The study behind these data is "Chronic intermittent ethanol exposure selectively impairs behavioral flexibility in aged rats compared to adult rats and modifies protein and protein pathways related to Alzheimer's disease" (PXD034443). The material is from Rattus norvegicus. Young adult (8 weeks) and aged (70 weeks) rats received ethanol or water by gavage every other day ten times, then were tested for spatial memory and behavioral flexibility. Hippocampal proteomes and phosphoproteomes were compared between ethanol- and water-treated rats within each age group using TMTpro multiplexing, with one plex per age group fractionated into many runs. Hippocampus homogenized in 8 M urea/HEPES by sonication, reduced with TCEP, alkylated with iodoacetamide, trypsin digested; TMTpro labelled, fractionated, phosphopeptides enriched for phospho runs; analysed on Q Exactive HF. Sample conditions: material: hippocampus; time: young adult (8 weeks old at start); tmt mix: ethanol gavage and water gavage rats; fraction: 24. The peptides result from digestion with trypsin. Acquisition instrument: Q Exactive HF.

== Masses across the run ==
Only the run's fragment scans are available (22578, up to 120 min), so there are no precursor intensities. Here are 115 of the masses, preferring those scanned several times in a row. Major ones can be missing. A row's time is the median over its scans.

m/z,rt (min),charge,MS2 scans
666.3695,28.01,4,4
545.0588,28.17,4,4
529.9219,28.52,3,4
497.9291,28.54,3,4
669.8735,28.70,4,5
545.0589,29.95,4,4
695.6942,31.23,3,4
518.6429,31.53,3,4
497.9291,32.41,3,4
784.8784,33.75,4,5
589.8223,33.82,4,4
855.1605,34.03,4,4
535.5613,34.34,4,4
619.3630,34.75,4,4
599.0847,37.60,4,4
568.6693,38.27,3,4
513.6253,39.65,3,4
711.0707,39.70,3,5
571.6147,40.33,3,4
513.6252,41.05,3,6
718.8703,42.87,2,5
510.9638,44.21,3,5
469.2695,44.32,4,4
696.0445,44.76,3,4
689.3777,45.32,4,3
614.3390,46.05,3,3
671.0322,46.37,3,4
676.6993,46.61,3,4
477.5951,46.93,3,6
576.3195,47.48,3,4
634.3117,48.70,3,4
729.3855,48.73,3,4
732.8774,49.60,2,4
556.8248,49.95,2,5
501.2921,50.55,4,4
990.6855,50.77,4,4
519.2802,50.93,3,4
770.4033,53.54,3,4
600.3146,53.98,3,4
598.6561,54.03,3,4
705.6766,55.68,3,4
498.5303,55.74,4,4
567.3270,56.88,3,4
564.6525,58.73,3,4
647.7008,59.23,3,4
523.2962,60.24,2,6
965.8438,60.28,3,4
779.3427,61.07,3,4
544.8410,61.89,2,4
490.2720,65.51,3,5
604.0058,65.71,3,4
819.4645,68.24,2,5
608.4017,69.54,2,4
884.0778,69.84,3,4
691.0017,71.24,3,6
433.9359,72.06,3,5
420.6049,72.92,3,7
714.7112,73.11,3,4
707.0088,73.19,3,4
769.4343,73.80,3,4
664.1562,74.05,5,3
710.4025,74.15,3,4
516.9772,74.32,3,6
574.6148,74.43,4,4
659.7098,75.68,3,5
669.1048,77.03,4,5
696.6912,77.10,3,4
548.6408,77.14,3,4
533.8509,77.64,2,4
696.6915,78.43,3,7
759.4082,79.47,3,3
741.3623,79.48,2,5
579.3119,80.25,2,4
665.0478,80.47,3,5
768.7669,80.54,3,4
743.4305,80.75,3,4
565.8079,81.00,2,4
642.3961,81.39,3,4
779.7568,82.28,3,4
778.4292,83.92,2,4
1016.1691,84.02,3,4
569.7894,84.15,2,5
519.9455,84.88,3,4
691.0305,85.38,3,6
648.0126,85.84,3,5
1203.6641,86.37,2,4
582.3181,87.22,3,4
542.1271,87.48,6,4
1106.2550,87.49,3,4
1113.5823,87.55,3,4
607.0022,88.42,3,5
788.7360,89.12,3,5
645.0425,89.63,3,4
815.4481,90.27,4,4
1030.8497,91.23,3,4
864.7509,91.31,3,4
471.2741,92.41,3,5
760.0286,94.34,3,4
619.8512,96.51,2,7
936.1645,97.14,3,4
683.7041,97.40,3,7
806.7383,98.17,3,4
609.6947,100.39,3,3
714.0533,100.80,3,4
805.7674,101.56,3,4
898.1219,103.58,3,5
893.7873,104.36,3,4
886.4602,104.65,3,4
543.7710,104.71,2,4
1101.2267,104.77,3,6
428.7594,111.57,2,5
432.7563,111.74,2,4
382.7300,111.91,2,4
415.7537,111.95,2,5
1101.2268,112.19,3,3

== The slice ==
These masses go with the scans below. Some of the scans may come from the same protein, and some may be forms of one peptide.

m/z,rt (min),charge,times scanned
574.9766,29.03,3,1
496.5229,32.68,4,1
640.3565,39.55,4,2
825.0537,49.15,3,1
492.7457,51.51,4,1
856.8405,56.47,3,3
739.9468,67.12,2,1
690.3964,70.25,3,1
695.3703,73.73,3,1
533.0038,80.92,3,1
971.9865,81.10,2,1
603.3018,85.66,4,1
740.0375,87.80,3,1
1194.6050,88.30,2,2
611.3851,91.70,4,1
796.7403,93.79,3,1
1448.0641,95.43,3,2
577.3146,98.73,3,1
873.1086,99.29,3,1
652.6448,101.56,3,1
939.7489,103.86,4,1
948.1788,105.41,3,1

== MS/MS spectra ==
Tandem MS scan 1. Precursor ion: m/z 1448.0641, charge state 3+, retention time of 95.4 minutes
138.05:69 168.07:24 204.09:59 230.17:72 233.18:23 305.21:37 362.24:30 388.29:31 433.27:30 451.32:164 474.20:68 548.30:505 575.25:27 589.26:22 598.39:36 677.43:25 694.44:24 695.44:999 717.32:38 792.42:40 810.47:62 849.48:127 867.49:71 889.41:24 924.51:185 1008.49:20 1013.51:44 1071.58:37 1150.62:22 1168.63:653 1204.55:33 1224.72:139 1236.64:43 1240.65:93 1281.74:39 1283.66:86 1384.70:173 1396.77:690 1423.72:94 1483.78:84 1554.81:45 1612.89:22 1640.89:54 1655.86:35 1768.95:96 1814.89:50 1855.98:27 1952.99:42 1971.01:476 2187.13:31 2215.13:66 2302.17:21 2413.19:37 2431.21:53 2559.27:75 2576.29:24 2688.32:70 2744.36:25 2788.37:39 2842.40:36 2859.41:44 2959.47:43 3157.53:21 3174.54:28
Proposed peptide: (+304.21)-GADPFK(+304.21)GDPFQSDPFSEQQTAVTDPFGGDPFK(+304.21)
Conf.: firm
Protein: Epidermal growth factor receptor substrate 15-like 1 (Eps15l1, A0A8I6A726)
Fragment ions: 305.21 (intact tag), 362.24 (b1), 433.27 (b2), 451.32 (y1), 474.20 (internal-PFGGD), 548.30 (b3), 575.25 (internal-PFQSD), 589.26 (internal-PFSEQ), 598.39 (y2), 677.43 (y3-H2O), 695.44 (y3), 717.32 (internal-PFSEQQ), 792.42 (b5), 810.47 (y4), 849.48 (y5-H2O), 867.49 (y5), 924.51 (y6), 1071.58 (y7), 1150.62 (y8-H2O), 1168.63 (y8), 1224.72 (b6), 1281.74 (b7), 1283.66 (y9), 1384.70 (y10), 1396.77 (b8), 1483.78 (y11), 1554.81 (y12), 1612.89 (a10), 1640.89 (b10), 1655.86 (y13), 1768.95 (b11), 1855.98 (b12), 1952.99 (b13-H2O), 1971.01 (b13), 2187.13 (a15), 2215.13 (b15), 2302.17 (b16), 2413.19 (b17-H2O), 2431.21 (b17), 2559.27 (b18), 2788.37 (b20), 2842.40 (b21-NH3), 2859.41 (b21), 3157.53 (b24-NH3), 3174.54 (b24)

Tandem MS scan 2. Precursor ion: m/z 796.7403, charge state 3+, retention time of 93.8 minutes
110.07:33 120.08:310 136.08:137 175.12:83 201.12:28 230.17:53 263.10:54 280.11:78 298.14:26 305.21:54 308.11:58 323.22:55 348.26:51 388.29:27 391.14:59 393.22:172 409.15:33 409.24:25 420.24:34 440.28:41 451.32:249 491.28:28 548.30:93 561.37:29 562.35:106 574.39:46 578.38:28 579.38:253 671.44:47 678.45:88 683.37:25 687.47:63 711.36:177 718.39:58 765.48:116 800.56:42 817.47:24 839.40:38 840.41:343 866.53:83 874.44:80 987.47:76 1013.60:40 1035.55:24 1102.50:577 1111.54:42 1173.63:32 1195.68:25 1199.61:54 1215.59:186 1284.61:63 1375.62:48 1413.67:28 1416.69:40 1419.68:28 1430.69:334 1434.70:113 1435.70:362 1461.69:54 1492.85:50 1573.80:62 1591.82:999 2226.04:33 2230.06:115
Proposed peptide: (+304.21)-DAGYEFDIC(+57.02)FTSVQK(+304.21)
Conf.: firm
Protein: Phosphoglycerate mutase 1 (Pgam1, P25113)
Fragment ions: 120.08 (imm(F)), 136.08 (imm(Y)), 263.10 (internal-FD), 280.11 (internal-C(+57.02)F-CO), 305.21 (intact tag), 308.11 (internal-C(+57.02)F), 391.14 (internal-C(+57.02)FT-H2O), 409.15 (internal-C(+57.02)FT), 420.24 (b1), 451.32 (y1), 491.28 (b2), 548.30 (b3), 561.37 (y2-H2O), 562.35 (y2-NH3), 579.38 (y2), 678.45 (y3), 683.37 (a4), 711.36 (b4), 765.48 (y4), 840.41 (b5), 866.53 (y5), 987.47 (b6), 1013.60 (y6), 1102.50 (b7), 1173.63 (y7), 1215.59 (b8), 1375.62 (b9)

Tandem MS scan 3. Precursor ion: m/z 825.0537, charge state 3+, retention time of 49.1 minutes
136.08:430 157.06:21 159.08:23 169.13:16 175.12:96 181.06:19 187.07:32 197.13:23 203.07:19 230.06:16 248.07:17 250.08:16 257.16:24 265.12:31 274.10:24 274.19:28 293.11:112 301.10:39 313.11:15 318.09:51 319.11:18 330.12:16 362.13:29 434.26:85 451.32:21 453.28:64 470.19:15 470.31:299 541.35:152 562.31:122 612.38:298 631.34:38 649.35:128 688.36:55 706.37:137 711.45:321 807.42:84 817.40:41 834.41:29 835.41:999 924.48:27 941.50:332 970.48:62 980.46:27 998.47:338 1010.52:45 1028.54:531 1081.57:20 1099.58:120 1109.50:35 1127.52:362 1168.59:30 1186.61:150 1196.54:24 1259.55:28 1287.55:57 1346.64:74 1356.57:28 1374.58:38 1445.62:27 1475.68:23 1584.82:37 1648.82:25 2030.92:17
Proposed peptide: (+304.21)-EQSGEYEC(+57.02)SASN(+0.98)DVAAPVVR
Conf.: good
Protein: Neurotrimin (Ntm, Q62718)
Fragment ions: 136.08 (imm(Y)), 159.08 (internal-SA), 169.13 (internal-PV-CO), 175.12 (y1), 187.07 (internal-GE), 197.13 (internal-PV), 203.07 (internal-SN(+0.98)), 230.06 (internal-C(+57.02)S-H2O), 248.07 (internal-C(+57.02)S), 257.16 (y2-NH3), 265.12 (internal-EY-CO), 274.10 (internal-SGE), 274.19 (y2), 293.11 (internal-EY), 301.10 (internal-C(+57.02)SA-H2O), 318.09 (internal-SN(+0.98)D), 319.11 (internal-C(+57.02)SA), 434.26 (b1), 453.28 (y4-NH3), 470.31 (y4), 541.35 (y5), 562.31 (b2), 612.38 (y6), 631.34 (b3-H2O), 649.35 (b3), 688.36 (b4-H2O), 706.37 (b4), 711.45 (y7), 807.42 (a5), 817.40 (b5-H2O), 835.41 (b5), 924.48 (y9-NH3), 941.50 (y9), 970.48 (a6), 980.46 (b6-H2O), 998.47 (b6), 1010.52 (y10-H2O), 1028.54 (y10), 1081.57 (y11-H2O), 1099.58 (y11), 1109.50 (b7-H2O), 1127.52 (b7), 1168.59 (y12-H2O), 1186.61 (y12), 1259.55 (a8), 1287.55 (b8), 1346.64 (y13), 1356.57 (b9-H2O), 1374.58 (b9), 1445.62 (b10), 1475.68 (y14)

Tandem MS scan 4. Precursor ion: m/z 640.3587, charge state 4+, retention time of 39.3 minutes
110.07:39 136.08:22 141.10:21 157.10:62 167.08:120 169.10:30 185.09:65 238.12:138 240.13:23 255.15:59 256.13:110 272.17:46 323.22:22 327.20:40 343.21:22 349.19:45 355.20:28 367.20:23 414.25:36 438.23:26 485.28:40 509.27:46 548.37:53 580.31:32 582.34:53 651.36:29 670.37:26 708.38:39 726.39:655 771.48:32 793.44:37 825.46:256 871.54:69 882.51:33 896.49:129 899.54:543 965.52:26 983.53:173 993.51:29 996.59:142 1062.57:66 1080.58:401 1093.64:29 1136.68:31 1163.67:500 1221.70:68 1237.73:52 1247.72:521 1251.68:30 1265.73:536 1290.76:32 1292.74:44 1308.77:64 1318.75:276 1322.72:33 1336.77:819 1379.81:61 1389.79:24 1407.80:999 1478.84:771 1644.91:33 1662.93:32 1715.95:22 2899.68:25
Proposed peptide: (+304.21)-RAPAAQPPATAAAPSAVGSPAAAPR
Conf.: firm
Protein: RCG21454 (Zbed5, A6J0P3)
Fragment ions: 141.10 (internal-AP-CO), 157.10 (internal-VG), 167.08 (internal-PS-H2O), 169.10 (internal-AP), 185.09 (internal-PS), 238.12 (internal-APS-H2O), 240.13 (internal-APA), 255.15 (y2-NH3), 256.13 (internal-APS), 272.17 (y2), 343.21 (y3), 355.20 (internal-PSAV), 367.20 (internal-PPAT), 414.25 (y4), 438.23 (internal-PPATA), 485.28 (y5), 509.27 (internal-PPATAA), 582.34 (y6), 651.36 (y7-H2O), 708.38 (y8-H2O), 726.39 (y8), 771.48 (b5), 825.46 (y9), 871.54 (a6), 882.51 (b6-NH3), 896.49 (y10), 899.54 (b6), 965.52 (y22²⁺), 983.53 (y11), 996.59 (b7), 1062.57 (y12-H2O), 1080.58 (y12), 1093.64 (b8), 1237.73 (a10), 1247.72 (b10-H2O), 1265.73 (b10), 1308.77 (a11), 1318.75 (b11-H2O), 1336.77 (b11), 1379.81 (a12), 1389.79 (b12-H2O), 1407.80 (b12), 1478.84 (b13), 1644.91 (b15-H2O), 1662.93 (b15), 1715.95 (b16-H2O)

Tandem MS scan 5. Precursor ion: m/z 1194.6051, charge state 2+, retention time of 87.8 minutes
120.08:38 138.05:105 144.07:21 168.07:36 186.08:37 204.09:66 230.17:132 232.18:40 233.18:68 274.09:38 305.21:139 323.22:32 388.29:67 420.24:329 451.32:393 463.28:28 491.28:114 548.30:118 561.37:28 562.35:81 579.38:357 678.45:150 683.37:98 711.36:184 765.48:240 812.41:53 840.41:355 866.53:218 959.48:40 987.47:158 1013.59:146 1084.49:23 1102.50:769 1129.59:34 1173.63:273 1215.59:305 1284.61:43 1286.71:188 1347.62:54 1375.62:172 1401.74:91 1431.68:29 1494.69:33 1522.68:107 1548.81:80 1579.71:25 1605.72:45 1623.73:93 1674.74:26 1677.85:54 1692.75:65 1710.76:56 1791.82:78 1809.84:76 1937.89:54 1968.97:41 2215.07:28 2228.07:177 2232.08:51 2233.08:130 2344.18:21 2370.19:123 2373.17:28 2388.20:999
The same neutral mass as scan 2, in a different charge state, but 6 min earlier. Shared peaks include scan 2's b9, y1, y2, y3, y4, y5, y6 and y7.
Proposed peptide: (+304.21)-DAGYEFDIC(+57.02)FTSVQK(+304.21)
Conf.: firm
Protein: Phosphoglycerate mutase 1 (Pgam1, P25113)
Fragment ions: 120.08 (imm(F)), 305.21 (intact tag), 420.24 (b1), 451.32 (y1), 463.28 (a2), 491.28 (b2), 548.30 (b3), 561.37 (y2-H2O), 562.35 (y2-NH3), 579.38 (y2), 678.45 (y3), 683.37 (a4), 711.36 (b4), 765.48 (y4), 812.41 (a5), 840.41 (b5), 866.53 (y5), 959.48 (a6), 987.47 (b6), 1013.59 (y6), 1084.49 (b7-H2O), 1102.50 (b7), 1173.63 (y7), 1215.59 (b8), 1286.71 (y8), 1347.62 (a9), 1375.62 (b9), 1401.74 (y9), 1494.69 (a10), 1522.68 (b10), 1548.81 (y10), 1605.72 (b11-H2O), 1623.73 (b11), 1677.85 (y11), 1692.75 (b12-H2O), 1710.76 (b12), 1791.82 (b13-H2O), 1809.84 (b13), 1937.89 (b14), 1968.97 (y14), 2388.20 (p)

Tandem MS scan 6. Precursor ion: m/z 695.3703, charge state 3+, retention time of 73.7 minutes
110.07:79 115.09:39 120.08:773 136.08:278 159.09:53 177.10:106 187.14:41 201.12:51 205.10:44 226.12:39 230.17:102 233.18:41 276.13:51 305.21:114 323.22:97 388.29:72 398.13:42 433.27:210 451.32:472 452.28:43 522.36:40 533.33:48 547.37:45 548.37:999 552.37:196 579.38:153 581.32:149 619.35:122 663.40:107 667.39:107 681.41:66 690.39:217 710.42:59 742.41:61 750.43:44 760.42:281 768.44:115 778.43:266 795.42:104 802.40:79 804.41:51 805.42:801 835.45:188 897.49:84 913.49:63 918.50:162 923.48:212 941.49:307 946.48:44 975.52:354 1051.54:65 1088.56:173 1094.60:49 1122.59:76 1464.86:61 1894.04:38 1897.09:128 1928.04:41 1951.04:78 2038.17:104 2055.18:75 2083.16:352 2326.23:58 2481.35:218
Proposed peptide: (+304.21)-IDASSYFVESETK(+304.21)
Conf.: firm
Protein: HECT-type E3 ubiquitin transferase (Hecw1, A6K9C4)
Fragment ions: 120.08 (imm(F)), 136.08 (imm(Y)), 305.21 (intact tag), 451.32 (y1), 533.33 (b2), 552.37 (y2), 663.40 (y3-H2O), 681.41 (y3), 750.43 (y4-H2O), 760.42 (b5-H2O), 768.44 (y4), 778.43 (b5), 897.49 (y5), 913.49 (a6), 923.48 (b6-H2O), 941.49 (b6), 1088.56 (b7)

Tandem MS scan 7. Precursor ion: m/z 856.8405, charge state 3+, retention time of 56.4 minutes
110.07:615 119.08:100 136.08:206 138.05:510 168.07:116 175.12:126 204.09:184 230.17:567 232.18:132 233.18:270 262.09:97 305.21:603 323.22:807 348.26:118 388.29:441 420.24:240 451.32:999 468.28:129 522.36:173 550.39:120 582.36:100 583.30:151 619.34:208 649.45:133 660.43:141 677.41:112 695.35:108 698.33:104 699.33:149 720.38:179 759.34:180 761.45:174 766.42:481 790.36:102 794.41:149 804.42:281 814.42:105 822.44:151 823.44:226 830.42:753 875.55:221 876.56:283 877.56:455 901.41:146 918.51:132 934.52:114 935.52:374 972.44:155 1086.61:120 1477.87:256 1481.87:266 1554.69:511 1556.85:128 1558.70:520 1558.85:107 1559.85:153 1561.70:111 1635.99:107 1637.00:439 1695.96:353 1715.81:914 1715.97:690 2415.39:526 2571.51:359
Proposed peptide: (+304.21)-DAGATTIPETK(+304.21)PEVVK(+304.21)
Conf.: good
Protein: High mobility group nucleosome-binding domain-containing protein 5 (Hmgn5, B4F777)
Fragment ions: 305.21 (intact tag), 420.24 (b1), 451.32 (y1), 550.39 (y2), 619.34 (b4), 649.45 (y3), 720.38 (b5), 875.55 (y5), 934.52 (b7)

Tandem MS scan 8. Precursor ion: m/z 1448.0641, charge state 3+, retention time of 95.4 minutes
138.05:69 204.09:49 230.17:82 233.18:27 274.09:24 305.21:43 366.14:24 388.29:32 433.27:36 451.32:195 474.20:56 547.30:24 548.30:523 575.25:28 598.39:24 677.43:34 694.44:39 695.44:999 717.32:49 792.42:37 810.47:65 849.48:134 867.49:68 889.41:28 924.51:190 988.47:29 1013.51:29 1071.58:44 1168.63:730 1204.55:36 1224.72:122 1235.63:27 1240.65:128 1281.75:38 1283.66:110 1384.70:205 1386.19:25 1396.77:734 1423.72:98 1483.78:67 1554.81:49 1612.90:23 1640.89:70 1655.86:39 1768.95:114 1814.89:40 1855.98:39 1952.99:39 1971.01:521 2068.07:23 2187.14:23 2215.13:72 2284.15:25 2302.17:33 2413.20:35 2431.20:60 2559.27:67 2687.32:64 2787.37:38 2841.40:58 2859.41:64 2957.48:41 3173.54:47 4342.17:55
The same precursor as scan 1 and at about the same time. Shared peaks include that scan's y6, y7, y8, y9, y10, y11, y12 and y13.
Proposed peptide: (+304.21)-GADPFK(+304.21)GDPFQSDPFSEQQTAVTDPFGGDPFK(+304.21)
Conf.: firm
Protein: Epidermal growth factor receptor substrate 15-like 1 (Eps15l1, A0A8I6A726)
Fragment ions: 305.21 (intact tag), 433.27 (b2), 451.32 (y1), 474.20 (internal-PFGGD), 548.30 (b3), 575.25 (internal-PFQSD), 598.39 (y2), 677.43 (y3-H2O), 695.44 (y3), 717.32 (internal-PFSEQQ), 792.42 (b5), 810.47 (y4), 849.48 (y5-H2O), 867.49 (y5), 924.51 (y6), 1071.58 (y7), 1168.63 (y8), 1224.72 (b6), 1281.75 (b7), 1283.66 (y9), 1384.70 (y10), 1386.19 (b20-NH3²⁺), 1396.77 (b8), 1483.78 (y11), 1554.81 (y12), 1612.90 (a10), 1640.89 (b10), 1655.86 (y13), 1768.95 (b11), 1855.98 (b12), 1952.99 (b13-H2O), 1971.01 (b13), 2068.07 (b14), 2187.14 (a15), 2215.13 (b15), 2284.15 (b16-H2O), 2302.17 (b16), 2413.20 (b17-H2O), 2431.20 (b17), 2559.27 (b18), 2687.32 (b19), 2841.40 (b21-H2O), 2859.41 (b21), 4342.17 (p)

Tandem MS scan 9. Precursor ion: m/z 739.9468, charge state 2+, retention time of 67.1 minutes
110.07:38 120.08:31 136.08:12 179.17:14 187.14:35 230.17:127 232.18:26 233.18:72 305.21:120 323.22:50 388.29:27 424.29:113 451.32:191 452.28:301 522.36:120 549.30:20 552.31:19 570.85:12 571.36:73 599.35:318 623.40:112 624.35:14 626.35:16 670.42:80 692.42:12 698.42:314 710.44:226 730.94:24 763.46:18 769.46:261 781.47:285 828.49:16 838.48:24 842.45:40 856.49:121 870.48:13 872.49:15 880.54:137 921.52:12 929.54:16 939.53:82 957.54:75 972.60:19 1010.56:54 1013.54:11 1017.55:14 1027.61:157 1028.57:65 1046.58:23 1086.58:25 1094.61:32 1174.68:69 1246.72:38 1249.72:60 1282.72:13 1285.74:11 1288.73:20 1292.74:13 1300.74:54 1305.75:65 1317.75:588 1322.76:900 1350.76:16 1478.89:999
Proposed peptide: (+304.21)-FFVASTAK(+304.21)
Conf.: firm
Protein: Succinate--CoA ligase [GDP-forming] subunit beta, mitochondrial (Suclg2, A0A8I6AHY6)
Fragment ions: 120.08 (imm(F)), 305.21 (intact tag), 424.29 (a1), 451.32 (y1), 452.28 (b1), 522.36 (y2), 571.36 (a2), 599.35 (b2), 623.40 (y3), 670.42 (a3), 692.42 (y4-H2O), 698.42 (b3), 710.44 (y4), 730.94 (p-H2O²⁺), 763.46 (y5-H2O), 769.46 (b4), 781.47 (y5), 828.49 (a5), 838.48 (b5-H2O), 856.49 (b5), 880.54 (y6), 929.54 (a6), 939.53 (b6-H2O), 957.54 (b6), 1010.56 (b7-H2O), 1027.61 (y7), 1028.57 (b7), 1478.89 (p)

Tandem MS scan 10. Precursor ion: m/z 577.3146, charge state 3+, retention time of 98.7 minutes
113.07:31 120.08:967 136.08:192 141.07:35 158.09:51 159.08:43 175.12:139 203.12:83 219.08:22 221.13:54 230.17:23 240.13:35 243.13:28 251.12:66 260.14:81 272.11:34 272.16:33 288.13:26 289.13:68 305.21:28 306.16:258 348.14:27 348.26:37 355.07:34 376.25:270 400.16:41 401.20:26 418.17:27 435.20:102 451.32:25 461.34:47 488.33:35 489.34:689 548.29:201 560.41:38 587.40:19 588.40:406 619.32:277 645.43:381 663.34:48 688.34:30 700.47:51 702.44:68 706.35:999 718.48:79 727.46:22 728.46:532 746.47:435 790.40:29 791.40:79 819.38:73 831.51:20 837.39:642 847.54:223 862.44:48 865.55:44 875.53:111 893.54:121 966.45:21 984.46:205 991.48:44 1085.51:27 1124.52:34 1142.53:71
Proposed peptide: (+304.21)-ALVGTFMSALEMR
Conf.: firm
Protein: Triokinase/FMN cyclase (Tkfc, Q4KLZ6)
Fragment ions: 120.08 (imm(F)), 141.07 (internal-GT-H2O), 158.09 (y1-NH3), 159.08 (internal-GT), 175.12 (y1), 219.08 (internal-MS), 243.13 (internal-LE), 272.16 (internal-SAL), 289.13 (y2-NH3), 305.21 (intact tag), 306.16 (y2), 348.26 (a1), 376.25 (b1), 401.20 (internal-SALE), 418.17 (y3-NH3), 435.20 (y3), 461.34 (a2), 489.34 (b2), 548.29 (y4), 560.41 (a3), 588.40 (b3), 619.32 (y5), 645.43 (b4), 688.34 (y6-H2O), 706.35 (y6), 718.48 (a5), 728.46 (b5-H2O), 746.47 (b5), 819.38 (y7-H2O), 837.39 (y7), 865.55 (a6), 875.53 (b6-H2O), 893.54 (b6), 966.45 (y8-H2O), 984.46 (y8), 1085.51 (y9), 1124.52 (y10-H2O), 1142.53 (y10)

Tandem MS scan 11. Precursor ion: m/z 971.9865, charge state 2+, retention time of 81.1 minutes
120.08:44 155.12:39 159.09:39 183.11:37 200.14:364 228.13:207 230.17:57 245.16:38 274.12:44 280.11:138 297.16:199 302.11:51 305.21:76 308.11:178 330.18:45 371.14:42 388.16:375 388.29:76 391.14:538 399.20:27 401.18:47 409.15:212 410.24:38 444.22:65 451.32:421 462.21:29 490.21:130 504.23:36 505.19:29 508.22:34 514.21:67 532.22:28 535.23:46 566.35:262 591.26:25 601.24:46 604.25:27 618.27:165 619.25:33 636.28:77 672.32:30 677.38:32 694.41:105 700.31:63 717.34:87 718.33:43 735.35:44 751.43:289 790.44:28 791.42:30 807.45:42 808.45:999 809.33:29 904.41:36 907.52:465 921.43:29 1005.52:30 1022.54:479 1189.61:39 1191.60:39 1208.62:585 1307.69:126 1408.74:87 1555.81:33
Proposed peptide: NIC(+57.02)FTVWDVGGQDK(+304.21)
Conf.: firm
Protein: ADP-ribosylation factor 4 (Arf4, P61751) (or a close relative)
Fragment ions: 120.08 (imm(F)), 159.09 (imm(W)), 200.14 (a2), 228.13 (b2), 274.12 (internal-IC(+57.02)), 280.11 (internal-C(+57.02)F-CO), 302.11 (internal-WD), 305.21 (intact tag), 308.11 (internal-C(+57.02)F), 371.14 (b3-NH3), 388.16 (b3), 391.14 (internal-C(+57.02)FT-H2O), 401.18 (internal-VWD), 409.15 (internal-C(+57.02)FT), 451.32 (y1), 508.22 (internal-C(+57.02)FTV), 535.23 (b4), 566.35 (y2), 618.27 (b5-H2O), 619.25 (b5-NH3), 636.28 (b5), 677.38 (y3-NH3), 694.41 (y3), 717.34 (b6-H2O), 718.33 (b6-NH3), 735.35 (b6), 751.43 (y4), 790.44 (y5-H2O), 791.42 (y5-NH3), 808.45 (y5), 904.41 (b7-NH3), 907.52 (y6), 921.43 (b7), 1005.52 (y7-NH3), 1022.54 (y7), 1191.60 (y8-NH3), 1208.62 (y8), 1307.69 (y9), 1408.74 (y10), 1555.81 (y11)

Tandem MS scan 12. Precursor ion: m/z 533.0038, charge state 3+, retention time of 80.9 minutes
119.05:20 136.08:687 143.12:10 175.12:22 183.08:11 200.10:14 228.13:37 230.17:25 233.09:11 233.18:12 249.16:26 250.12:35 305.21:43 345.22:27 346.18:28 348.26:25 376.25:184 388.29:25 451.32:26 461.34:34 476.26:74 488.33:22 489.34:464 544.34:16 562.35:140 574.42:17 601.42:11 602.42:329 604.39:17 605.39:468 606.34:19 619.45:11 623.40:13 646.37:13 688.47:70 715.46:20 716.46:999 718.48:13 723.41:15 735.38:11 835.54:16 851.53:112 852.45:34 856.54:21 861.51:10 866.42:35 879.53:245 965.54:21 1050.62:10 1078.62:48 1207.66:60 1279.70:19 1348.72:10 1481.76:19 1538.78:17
Proposed peptide: (+304.21)-AILNYIAT(-18.01)K(+304.21)
Conf.: good
Protein: Glutathione S-transferase alpha-3 (Gsta3, P04904) (or a close relative)
Fragment ions: 136.08 (imm(Y)), 228.13 (internal-LN), 305.21 (intact tag), 348.26 (a1), 376.25 (b1), 451.32 (y1), 461.34 (a2), 489.34 (b2), 574.42 (a3), 602.42 (b3), 605.39 (y3), 688.47 (a4), 716.46 (b4), 718.48 (y4), 851.53 (a5), 861.51 (b5-H2O), 879.53 (b5)

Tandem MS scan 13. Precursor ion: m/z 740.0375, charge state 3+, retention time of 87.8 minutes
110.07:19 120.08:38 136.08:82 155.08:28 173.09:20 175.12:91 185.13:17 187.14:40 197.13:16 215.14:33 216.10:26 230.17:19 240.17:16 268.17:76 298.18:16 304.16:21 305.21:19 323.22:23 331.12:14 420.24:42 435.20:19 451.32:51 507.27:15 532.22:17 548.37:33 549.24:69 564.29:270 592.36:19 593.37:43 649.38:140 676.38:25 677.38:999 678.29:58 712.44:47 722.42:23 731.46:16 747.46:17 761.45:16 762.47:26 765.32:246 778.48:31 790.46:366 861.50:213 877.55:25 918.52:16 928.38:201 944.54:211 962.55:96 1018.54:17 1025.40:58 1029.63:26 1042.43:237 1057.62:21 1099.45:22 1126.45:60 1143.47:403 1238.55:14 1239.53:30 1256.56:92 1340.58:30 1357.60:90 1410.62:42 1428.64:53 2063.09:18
Proposed peptide: (+304.21)-DSGIIATLTNYSENMER
Conf.: firm
Protein: Protein TANC2 (Tanc2, F1LTE0)
Fragment ions: 136.08 (imm(Y)), 155.08 (internal-AT-H2O), 173.09 (internal-AT), 175.12 (y1), 185.13 (internal-IA), 187.14 (internal-TL-CO), 197.13 (internal-TL-H2O), 215.14 (internal-TL), 216.10 (internal-TN), 304.16 (y2), 305.21 (intact tag), 331.12 (internal-SEN), 420.24 (b1), 435.20 (y3), 507.27 (b2), 532.22 (y4-NH3), 549.24 (y4), 564.29 (b3), 649.38 (a4), 677.38 (b4), 678.29 (y5), 762.47 (a5), 765.32 (y6), 790.46 (b5), 861.50 (b6), 928.38 (y7), 944.54 (b7-H2O), 962.55 (b7), 1025.40 (y8-NH3), 1042.43 (y8), 1057.62 (b8-H2O), 1126.45 (y9-NH3), 1143.47 (y9), 1238.55 (y10-H2O), 1239.53 (y10-NH3), 1256.56 (y10), 1340.58 (y11-NH3), 1357.60 (y11), 1410.62 (y12-H2O), 1428.64 (y12)

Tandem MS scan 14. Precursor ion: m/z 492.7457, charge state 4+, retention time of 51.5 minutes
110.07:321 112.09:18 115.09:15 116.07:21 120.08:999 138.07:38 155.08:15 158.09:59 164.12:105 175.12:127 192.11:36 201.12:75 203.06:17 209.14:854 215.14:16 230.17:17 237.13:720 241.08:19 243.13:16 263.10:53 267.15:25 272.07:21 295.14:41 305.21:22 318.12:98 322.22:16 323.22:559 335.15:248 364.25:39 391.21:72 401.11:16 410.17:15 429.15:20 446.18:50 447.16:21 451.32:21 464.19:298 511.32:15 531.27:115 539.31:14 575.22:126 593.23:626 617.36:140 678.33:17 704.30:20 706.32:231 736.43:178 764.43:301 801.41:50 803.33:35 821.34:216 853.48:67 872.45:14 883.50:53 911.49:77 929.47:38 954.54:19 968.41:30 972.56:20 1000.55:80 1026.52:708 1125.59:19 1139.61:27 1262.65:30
Proposed peptide: (+304.21)-HVPGASFFDIEEC(+57.02)R
Conf.: firm
Protein: Thiosulfate sulfurtransferase (Tst, P24329)
Fragment ions: 110.07 (imm(H)), 112.09 (imm(R-NH3)), 120.08 (imm(F)), 155.08 (internal-PG), 158.09 (y1-NH3), 175.12 (y1), 215.14 (internal-IE-CO), 243.13 (internal-IE), 263.10 (internal-FD), 305.21 (intact tag), 318.12 (y2-NH3), 335.15 (y2), 410.17 (internal-FFD), 446.18 (y3-H2O), 447.16 (y3-NH3), 464.19 (y3), 575.22 (y4-H2O), 593.23 (y4), 706.32 (y5), 803.33 (y6-H2O), 821.34 (y6), 853.48 (b6), 968.41 (y7), 972.56 (a7), 1000.55 (b7), 1262.65 (b9)

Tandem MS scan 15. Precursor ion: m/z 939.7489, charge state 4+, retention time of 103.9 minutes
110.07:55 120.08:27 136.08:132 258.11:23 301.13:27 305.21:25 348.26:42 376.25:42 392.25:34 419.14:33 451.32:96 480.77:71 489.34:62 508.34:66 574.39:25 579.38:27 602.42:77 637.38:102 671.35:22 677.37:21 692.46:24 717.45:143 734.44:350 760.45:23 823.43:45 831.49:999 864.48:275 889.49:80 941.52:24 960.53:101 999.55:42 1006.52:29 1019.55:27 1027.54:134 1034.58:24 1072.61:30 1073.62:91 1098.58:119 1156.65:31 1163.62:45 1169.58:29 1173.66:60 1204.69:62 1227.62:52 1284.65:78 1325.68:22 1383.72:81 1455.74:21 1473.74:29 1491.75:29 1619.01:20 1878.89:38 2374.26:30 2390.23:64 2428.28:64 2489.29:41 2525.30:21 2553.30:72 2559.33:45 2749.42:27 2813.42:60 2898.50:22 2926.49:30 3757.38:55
Proposed peptide: (+304.21)-ALIDM(+15.99)YAEGVADLDEIVLHYPYIPPGEK(+304.21)
Conf.: firm
Protein: Glutathione S-transferase alpha-3 (Gsta3, P04904)
Fragment ions: 110.07 (imm(H)), 136.08 (imm(Y)), 258.11 (internal-AEG), 301.13 (internal-HY), 305.21 (intact tag), 348.26 (a1), 376.25 (b1), 451.32 (y1), 489.34 (b2), 602.42 (b3), 637.38 (y3), 717.45 (b4), 734.44 (y4), 831.49 (y5), 864.48 (b5), 999.55 (a6), 1027.54 (b6), 1034.58 (b7-CH4SO), 1098.58 (b7), 1163.62 (b8-CH4SO), 1204.69 (y8), 1227.62 (b8), 1284.65 (b9), 1383.72 (b10)

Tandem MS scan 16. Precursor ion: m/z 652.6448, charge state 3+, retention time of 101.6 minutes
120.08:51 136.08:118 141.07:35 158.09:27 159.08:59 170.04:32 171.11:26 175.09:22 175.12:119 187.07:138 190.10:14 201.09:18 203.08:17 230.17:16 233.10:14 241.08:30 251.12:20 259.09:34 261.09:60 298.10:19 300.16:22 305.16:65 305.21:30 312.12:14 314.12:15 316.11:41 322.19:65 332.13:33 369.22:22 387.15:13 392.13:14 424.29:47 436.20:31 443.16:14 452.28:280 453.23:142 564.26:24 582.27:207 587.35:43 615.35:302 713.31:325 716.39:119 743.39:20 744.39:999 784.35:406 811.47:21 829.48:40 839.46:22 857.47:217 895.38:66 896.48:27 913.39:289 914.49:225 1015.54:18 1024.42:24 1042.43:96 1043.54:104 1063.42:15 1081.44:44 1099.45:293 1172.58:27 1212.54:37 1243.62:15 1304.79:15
Proposed peptide: (+304.21)-FYELGEEAMEMFR
Conf.: firm
Protein: Potassium voltage-gated channel subfamily A member 2 (Kcna2, P63142)
Fragment ions: 120.08 (imm(F)), 136.08 (imm(Y)), 158.09 (y1-NH3), 159.08 (internal-GE-CO), 171.11 (internal-LG), 175.09 (internal-AM-CO), 175.12 (y1), 187.07 (internal-GE), 201.09 (internal-EA), 203.08 (internal-AM), 233.10 (internal-ME-CO), 241.08 (internal-EE-H2O), 259.09 (internal-EE), 261.09 (internal-ME), 298.10 (internal-GEE-H2O), 300.16 (internal-ELG), 305.16 (y2-NH3), 305.21 (intact tag), 314.12 (internal-EAM-H2O), 316.11 (internal-GEE), 322.19 (y2), 332.13 (internal-EAM), 387.15 (internal-GEEA), 392.13 (internal-MEM), 424.29 (a1), 436.20 (y3-NH3), 452.28 (b1), 453.23 (y3), 564.26 (y4-H2O), 582.27 (y4), 587.35 (a2), 615.35 (b2), 713.31 (y5), 716.39 (a3), 744.39 (b3), 784.35 (y6), 829.48 (a4), 839.46 (b4-H2O), 857.47 (b4), 895.38 (y7-H2O), 896.48 (b5-H2O), 913.39 (y7), 914.49 (b5), 1015.54 (a6), 1024.42 (y8-H2O), 1042.43 (y8), 1043.54 (b6), 1081.44 (y9-H2O), 1099.45 (y9), 1172.58 (b7), 1212.54 (y10), 1243.62 (b8)

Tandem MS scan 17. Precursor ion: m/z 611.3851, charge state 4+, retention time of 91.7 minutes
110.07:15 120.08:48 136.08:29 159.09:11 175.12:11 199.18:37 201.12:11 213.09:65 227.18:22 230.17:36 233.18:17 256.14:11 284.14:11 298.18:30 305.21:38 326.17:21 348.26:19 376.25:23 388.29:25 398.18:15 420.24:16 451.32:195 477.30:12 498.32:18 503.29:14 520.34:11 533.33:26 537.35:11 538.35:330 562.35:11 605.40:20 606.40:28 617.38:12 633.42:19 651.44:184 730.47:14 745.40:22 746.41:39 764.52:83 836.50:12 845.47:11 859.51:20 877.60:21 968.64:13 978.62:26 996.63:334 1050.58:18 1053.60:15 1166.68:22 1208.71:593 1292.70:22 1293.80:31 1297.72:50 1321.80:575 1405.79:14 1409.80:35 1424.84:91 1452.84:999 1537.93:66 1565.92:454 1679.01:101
Proposed peptide: (+304.21)-ATSK(+304.21)PDIMIILLSK(+304.21)
Conf.: firm
Protein: Protein TANC2 (Tanc2, F1LTE0)
Fragment ions: 199.18 (internal-II-CO), 201.12 (internal-LS), 213.09 (internal-PD), 227.18 (internal-II), 305.21 (intact tag), 326.17 (internal-PDI), 348.26 (a1), 376.25 (b1), 451.32 (y1), 477.30 (b2), 520.34 (y2-H2O), 538.35 (y2), 633.42 (y3-H2O), 651.44 (y3), 764.52 (y4), 877.60 (y5), 968.64 (a4), 978.62 (b4-H2O), 996.63 (b4), 1208.71 (b6), 1293.80 (a7), 1321.80 (b7), 1424.84 (a8), 1452.84 (b8), 1537.93 (a9), 1565.92 (b9), 1679.01 (b10)

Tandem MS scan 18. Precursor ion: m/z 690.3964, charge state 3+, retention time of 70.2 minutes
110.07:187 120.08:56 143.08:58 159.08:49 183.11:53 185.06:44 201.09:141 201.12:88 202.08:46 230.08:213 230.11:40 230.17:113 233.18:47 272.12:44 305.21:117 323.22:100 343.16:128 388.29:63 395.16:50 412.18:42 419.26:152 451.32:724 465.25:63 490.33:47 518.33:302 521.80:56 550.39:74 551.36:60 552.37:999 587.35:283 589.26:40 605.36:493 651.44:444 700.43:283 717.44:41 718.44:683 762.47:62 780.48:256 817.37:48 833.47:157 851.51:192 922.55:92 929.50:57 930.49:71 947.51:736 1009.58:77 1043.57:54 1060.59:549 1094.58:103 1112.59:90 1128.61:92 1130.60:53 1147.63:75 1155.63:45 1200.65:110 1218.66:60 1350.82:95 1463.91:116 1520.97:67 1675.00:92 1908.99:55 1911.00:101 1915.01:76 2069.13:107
Proposed peptide: (+304.21)-NVSLN(+0.98)NLSAAEVTK(+304.21)
Conf.: firm
Protein: NADH dehydrogenase [ubiquinone] 1 alpha subcomplex subunit 2 (Ndufa2, D3ZS58)
Fragment ions: 143.08 (internal-AA), 159.08 (internal-SA), 183.11 (internal-SL-H2O), 201.09 (internal-AE), 201.12 (internal-SL), 202.08 (internal-N(+0.98)N-CO), 230.08 (internal-N(+0.98)N), 230.11 (internal-SAA), 272.12 (internal-AAE), 305.21 (intact tag), 343.16 (internal-LN(+0.98)N), 419.26 (b1), 451.32 (y1), 490.33 (a2), 518.33 (b2), 552.37 (y2), 587.35 (b3-H2O), 605.36 (b3), 651.44 (y3), 700.43 (b4-H2O), 718.44 (b4), 762.47 (y4-H2O), 780.48 (y4), 833.47 (b5), 851.51 (y5), 922.55 (y6), 929.50 (b6-H2O), 930.49 (b6-NH3), 947.51 (b6), 1009.58 (y7), 1043.57 (b7-NH3), 1060.59 (b7), 1130.60 (b8-NH3), 1147.63 (b8), 1200.65 (b9-H2O), 1218.66 (b9)

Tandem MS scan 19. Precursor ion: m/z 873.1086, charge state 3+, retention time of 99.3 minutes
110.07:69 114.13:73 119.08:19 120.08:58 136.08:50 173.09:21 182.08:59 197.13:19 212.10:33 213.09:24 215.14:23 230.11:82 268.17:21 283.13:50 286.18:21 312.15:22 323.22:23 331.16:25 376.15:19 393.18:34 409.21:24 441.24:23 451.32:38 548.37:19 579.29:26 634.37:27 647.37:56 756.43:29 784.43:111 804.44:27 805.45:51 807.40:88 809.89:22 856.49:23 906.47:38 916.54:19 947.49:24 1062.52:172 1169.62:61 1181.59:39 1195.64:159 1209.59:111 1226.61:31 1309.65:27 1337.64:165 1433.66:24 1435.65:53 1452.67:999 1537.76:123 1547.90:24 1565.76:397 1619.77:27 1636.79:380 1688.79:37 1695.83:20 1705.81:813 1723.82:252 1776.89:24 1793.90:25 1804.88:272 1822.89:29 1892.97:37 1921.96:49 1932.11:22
Proposed peptide: (+304.21)-VENHYDFQDIASVVALTQTY
Conf.: firm
Protein: Synapsin-2 (Syn2, Q63537)
Fragment ions: 110.07 (imm(H)), 120.08 (imm(F)), 136.08 (imm(Y)), 182.08 (y1), 197.13 (internal-LT-H2O), 212.10 (internal-TQ-H2O), 215.14 (internal-LT), 230.11 (internal-TQ), 268.17 (internal-SVV-H2O), 283.13 (y2), 286.18 (internal-SVV), 331.16 (internal-TQT), 393.18 (y3-H2O), 647.37 (b3), 756.43 (a4), 784.43 (b4), 809.89 (b11-H2O²⁺), 947.49 (b5), 1062.52 (b6), 1181.59 (a7), 1209.59 (b7), 1309.65 (a8), 1337.64 (b8), 1435.65 (b9-NH3), 1452.67 (b9), 1537.76 (a10), 1565.76 (b10), 1619.77 (b11-NH3), 1636.79 (b11), 1695.83 (a12), 1705.81 (b12-H2O), 1723.82 (b12), 1804.88 (b13-H2O), 1822.89 (b13), 1921.96 (b14)

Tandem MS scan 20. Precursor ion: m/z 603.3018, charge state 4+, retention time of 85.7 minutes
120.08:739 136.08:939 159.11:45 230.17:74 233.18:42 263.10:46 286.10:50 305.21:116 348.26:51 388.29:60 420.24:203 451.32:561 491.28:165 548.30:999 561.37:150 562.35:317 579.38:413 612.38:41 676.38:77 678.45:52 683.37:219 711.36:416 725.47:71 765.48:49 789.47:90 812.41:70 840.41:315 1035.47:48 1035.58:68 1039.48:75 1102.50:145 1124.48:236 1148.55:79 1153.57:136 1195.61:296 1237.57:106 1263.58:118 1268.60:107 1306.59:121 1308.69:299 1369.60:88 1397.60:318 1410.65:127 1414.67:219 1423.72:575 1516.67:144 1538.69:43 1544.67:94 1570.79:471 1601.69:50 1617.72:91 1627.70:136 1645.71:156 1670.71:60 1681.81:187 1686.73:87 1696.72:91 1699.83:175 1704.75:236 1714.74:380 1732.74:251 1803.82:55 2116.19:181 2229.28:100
Compared with scan 2, the neutral mass is about 21.98 Da heavier. The peaks in common include that scan's b2, b3, b4, b5, y1, y2, y3 and y4. Moved by the same mass: that scan's b7 to 1124.48, b8 to 1237.57, b9 to 1397.60.
Proposed peptide: (+304.21)-DAGYEFDIC(+57.02)FTSVQK(+304.21), carrying a sodium ion in place of a proton (+21.982 Da) at an undetermined site
Conf.: good
Protein: Phosphoglycerate mutase 1 (Pgam1, P25113)
Fragment ions: 120.08 (imm(F)), 136.08 (imm(Y)), 305.21 (intact tag), 420.24 (b1), 451.32 (y1), 491.28 (b2), 548.30 (b3), 561.37 (y2-H2O), 562.35 (y2-NH3), 579.38 (y2), 678.45 (y3), 683.37 (a4), 711.36 (b4), 765.48 (y4), 812.41 (a5), 840.41 (b5), 1124.48 (b7), 1237.57 (b8), 1369.60 (a9), 1397.60 (b9), 1423.72 (y9), 1516.67 (a10), 1544.67 (b10), 1570.79 (y10), 1617.72 (a11), 1627.70 (b11-H2O), 1645.71 (b11), 1681.81 (y11-H2O), 1699.83 (y11), 1704.75 (a12), 1714.74 (b12-H2O), 1732.74 (b12)

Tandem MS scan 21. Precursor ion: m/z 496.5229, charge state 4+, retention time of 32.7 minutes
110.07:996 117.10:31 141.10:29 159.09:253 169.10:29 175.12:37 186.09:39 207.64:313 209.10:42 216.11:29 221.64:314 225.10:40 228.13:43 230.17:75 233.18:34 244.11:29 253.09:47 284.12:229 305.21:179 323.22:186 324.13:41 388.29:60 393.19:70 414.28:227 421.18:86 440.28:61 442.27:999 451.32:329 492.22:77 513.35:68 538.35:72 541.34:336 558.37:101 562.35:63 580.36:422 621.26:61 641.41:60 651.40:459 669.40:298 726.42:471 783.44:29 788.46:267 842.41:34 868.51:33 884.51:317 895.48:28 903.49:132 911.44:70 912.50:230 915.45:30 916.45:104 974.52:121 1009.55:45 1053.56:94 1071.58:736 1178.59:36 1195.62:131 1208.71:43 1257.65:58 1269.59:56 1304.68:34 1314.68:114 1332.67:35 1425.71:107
Proposed peptide: (+304.21)-HVQGWPADHAEK(+304.21)
Conf.: firm
Protein: WW domain-containing adaptor with coiled-coil (Wac, A0ABZ3NNR9)
Fragment ions: 110.07 (imm(H)), 141.10 (internal-PA-CO), 159.09 (imm(W)), 169.10 (internal-PA), 186.09 (internal-QG), 209.10 (internal-HA), 216.11 (internal-GW-CO), 221.64 (b1²⁺), 225.10 (internal-DH-CO), 228.13 (internal-VQ), 244.11 (internal-GW), 253.09 (internal-DH), 284.12 (internal-PAD), 305.21 (intact tag), 324.13 (internal-ADH), 414.28 (a1), 421.18 (internal-PADH), 442.27 (b1), 451.32 (y1), 492.22 (internal-PADHA), 513.35 (a2), 541.34 (b2), 562.35 (y2-H2O), 580.36 (y2), 621.26 (internal-PADHAE), 641.41 (a3), 651.40 (y3), 669.40 (b3), 726.42 (b4), 788.46 (y4), 884.51 (a5), 895.48 (b5-NH3), 903.49 (y5), 912.50 (b5), 974.52 (y6), 1009.55 (b6), 1053.56 (y7-H2O), 1071.58 (y7), 1178.59 (b8-NH3), 1195.62 (b8), 1257.65 (y8), 1304.68 (a9), 1314.68 (y9), 1332.67 (b9), 1425.71 (y10-NH3)

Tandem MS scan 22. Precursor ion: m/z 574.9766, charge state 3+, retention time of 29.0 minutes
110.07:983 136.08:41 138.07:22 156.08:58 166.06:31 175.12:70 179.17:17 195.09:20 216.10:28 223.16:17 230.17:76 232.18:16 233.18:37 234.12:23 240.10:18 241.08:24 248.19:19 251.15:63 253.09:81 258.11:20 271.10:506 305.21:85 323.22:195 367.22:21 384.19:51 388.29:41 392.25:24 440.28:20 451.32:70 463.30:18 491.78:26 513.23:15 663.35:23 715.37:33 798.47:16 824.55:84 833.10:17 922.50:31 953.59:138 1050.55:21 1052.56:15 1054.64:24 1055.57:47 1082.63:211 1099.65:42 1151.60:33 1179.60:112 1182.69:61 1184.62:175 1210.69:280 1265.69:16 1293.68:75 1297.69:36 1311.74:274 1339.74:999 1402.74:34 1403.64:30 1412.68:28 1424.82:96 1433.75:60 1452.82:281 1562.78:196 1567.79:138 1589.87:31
Proposed peptide: (+304.21)-SK(+304.21)EEQELHD
Conf.: firm
Protein: Neuronal membrane glycoprotein M6-a (Gpm6a, Q812E9)
Fragment ions: 110.07 (imm(H)), 223.16 (internal-LH-CO), 240.10 (internal-EQ-H2O), 251.15 (internal-LH), 253.09 (y2-H2O), 258.11 (internal-EQ), 271.10 (y2), 305.21 (intact tag), 384.19 (y3), 392.25 (b1), 513.23 (y4), 824.55 (b2), 953.59 (b3), 1054.64 (a4), 1082.63 (b4), 1182.69 (a5), 1210.69 (b5), 1311.74 (a6), 1339.74 (b6), 1424.82 (a7), 1452.82 (b7), 1589.87 (b8)

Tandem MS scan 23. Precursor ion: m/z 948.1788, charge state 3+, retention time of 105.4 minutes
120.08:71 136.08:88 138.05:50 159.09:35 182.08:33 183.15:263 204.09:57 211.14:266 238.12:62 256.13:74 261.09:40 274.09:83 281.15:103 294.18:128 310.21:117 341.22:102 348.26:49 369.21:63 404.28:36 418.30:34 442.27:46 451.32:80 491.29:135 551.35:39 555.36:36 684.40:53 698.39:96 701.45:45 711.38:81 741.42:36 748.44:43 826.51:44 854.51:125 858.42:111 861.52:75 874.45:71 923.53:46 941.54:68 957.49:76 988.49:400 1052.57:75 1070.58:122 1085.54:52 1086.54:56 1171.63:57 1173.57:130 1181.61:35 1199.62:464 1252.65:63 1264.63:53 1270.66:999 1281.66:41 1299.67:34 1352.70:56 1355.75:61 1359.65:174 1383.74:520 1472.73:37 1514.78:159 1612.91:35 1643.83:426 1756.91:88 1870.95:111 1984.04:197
Proposed peptide: (+304.21)-HLEGLSEEAIMELNLPTGIPIVY
Conf.: firm
Protein: Phosphoglycerate mutase 1 (Pgam1, P25113)
Fragment ions: 136.08 (imm(Y)), 182.08 (y1), 183.15 (internal-LP-CO), 211.14 (internal-LP), 238.12 (internal-PTG-H2O), 256.13 (internal-PTG), 261.09 (internal-ME), 281.15 (y2), 310.21 (internal-PIV), 341.22 (internal-LNL), 369.21 (internal-LPTG), 442.27 (b1), 491.29 (y4), 555.36 (b2), 684.40 (b3), 741.42 (b4), 826.51 (a5), 854.51 (b5), 923.53 (b6-H2O), 941.54 (b6), 1052.57 (b7-H2O), 1070.58 (b7), 1171.63 (a8), 1181.61 (b8-H2O), 1199.62 (b8), 1252.65 (b9-H2O), 1270.66 (b9), 1355.75 (a10), 1383.74 (b10), 1514.78 (b11), 1643.83 (b12), 1756.91 (b13), 1870.95 (b14), 1984.04 (b15)

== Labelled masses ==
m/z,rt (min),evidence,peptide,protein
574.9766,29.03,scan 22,(+304.21)-SK(+304.21)EEQELHD,Gpm6a
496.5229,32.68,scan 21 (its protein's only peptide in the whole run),(+304.21)-HVQGWPADHAEK(+304.21),Wac (rests on one peptide)
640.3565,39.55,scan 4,(+304.21)-RAPAAQPPATAAAPSAVGSPAAAPR,Zbed5
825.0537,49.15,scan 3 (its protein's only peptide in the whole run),(+304.21)-EQSGEYEC(+57.02)SASN(+0.98)DVAAPVVR,Ntm (rests on one peptide)
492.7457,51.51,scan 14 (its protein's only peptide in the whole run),(+304.21)-HVPGASFFDIEEC(+57.02)R,Tst (rests on one peptide)
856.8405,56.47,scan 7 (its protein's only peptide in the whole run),(+304.21)-DAGATTIPETK(+304.21)PEVVK(+304.21),Hmgn5 (rests on one peptide)
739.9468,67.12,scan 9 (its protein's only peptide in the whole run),(+304.21)-FFVASTAK(+304.21),Suclg2 (rests on one peptide)
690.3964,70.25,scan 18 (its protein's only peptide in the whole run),(+304.21)-NVSLN(+0.98)NLSAAEVTK(+304.21),Ndufa2 (rests on one peptide)
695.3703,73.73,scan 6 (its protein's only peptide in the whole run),(+304.21)-IDASSYFVESETK(+304.21),Hecw1 (rests on one peptide)
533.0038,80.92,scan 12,(+304.21)-AILNYIAT(-18.01)K(+304.21),Gsta3 (or a close relative)
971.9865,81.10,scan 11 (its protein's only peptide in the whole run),NIC(+57.02)FTVWDVGGQDK(+304.21),Arf4 (or a close relative) (rests on one peptide)
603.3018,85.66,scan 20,"(+304.21)-DAGYEFDIC(+57.02)FTSVQK(+304.21) plus a sodium ion in place of a proton (+21.982 Da), site not determined",Pgam1
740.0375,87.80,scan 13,(+304.21)-DSGIIATLTNYSENMER,Tanc2
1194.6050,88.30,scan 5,(+304.21)-DAGYEFDIC(+57.02)FTSVQK(+304.21),Pgam1
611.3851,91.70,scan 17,(+304.21)-ATSK(+304.21)PDIMIILLSK(+304.21),Tanc2
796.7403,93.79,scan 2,(+304.21)-DAGYEFDIC(+57.02)FTSVQK(+304.21),Pgam1
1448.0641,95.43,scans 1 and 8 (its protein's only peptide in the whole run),(+304.21)-GADPFK(+304.21)GDPFQSDPFSEQQTAVTDPFGGDPFK(+304.21),Eps15l1 (rests on one peptide)
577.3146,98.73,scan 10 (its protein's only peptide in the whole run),(+304.21)-ALVGTFMSALEMR,Tkfc (rests on one peptide)
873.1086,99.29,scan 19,(+304.21)-VENHYDFQDIASVVALTQTY,Syn2
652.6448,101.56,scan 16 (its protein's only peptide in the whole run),(+304.21)-FYELGEEAMEMFR,Kcna2 (rests on one peptide)
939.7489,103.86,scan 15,(+304.21)-ALIDM(+15.99)YAEGVADLDEIVLHYPYIPPGEK(+304.21),Gsta3
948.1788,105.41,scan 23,(+304.21)-HLEGLSEEAIMELNLPTGIPIVY,Pgam1

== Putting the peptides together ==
- Scans 2, 5, 20 and 23: 2 peptides of Phosphoglycerate mutase 1 (Pgam1, P25113). These scans cover residues 47-61 and 196-218 of its 254 residues.
- Scans 12 and 15: 2 peptides of Glutathione S-transferase alpha-3 (Gsta3, P04904). These scans cover residues 70-78 and 90-117 of its 221 residues. 1 of the peptides could also come from a close relative.
- Scans 13 and 17: 2 peptides of Protein TANC2 (Tanc2, F1LTE0). These scans cover residues 178-194 and 1233-1246 of its 1992 residues.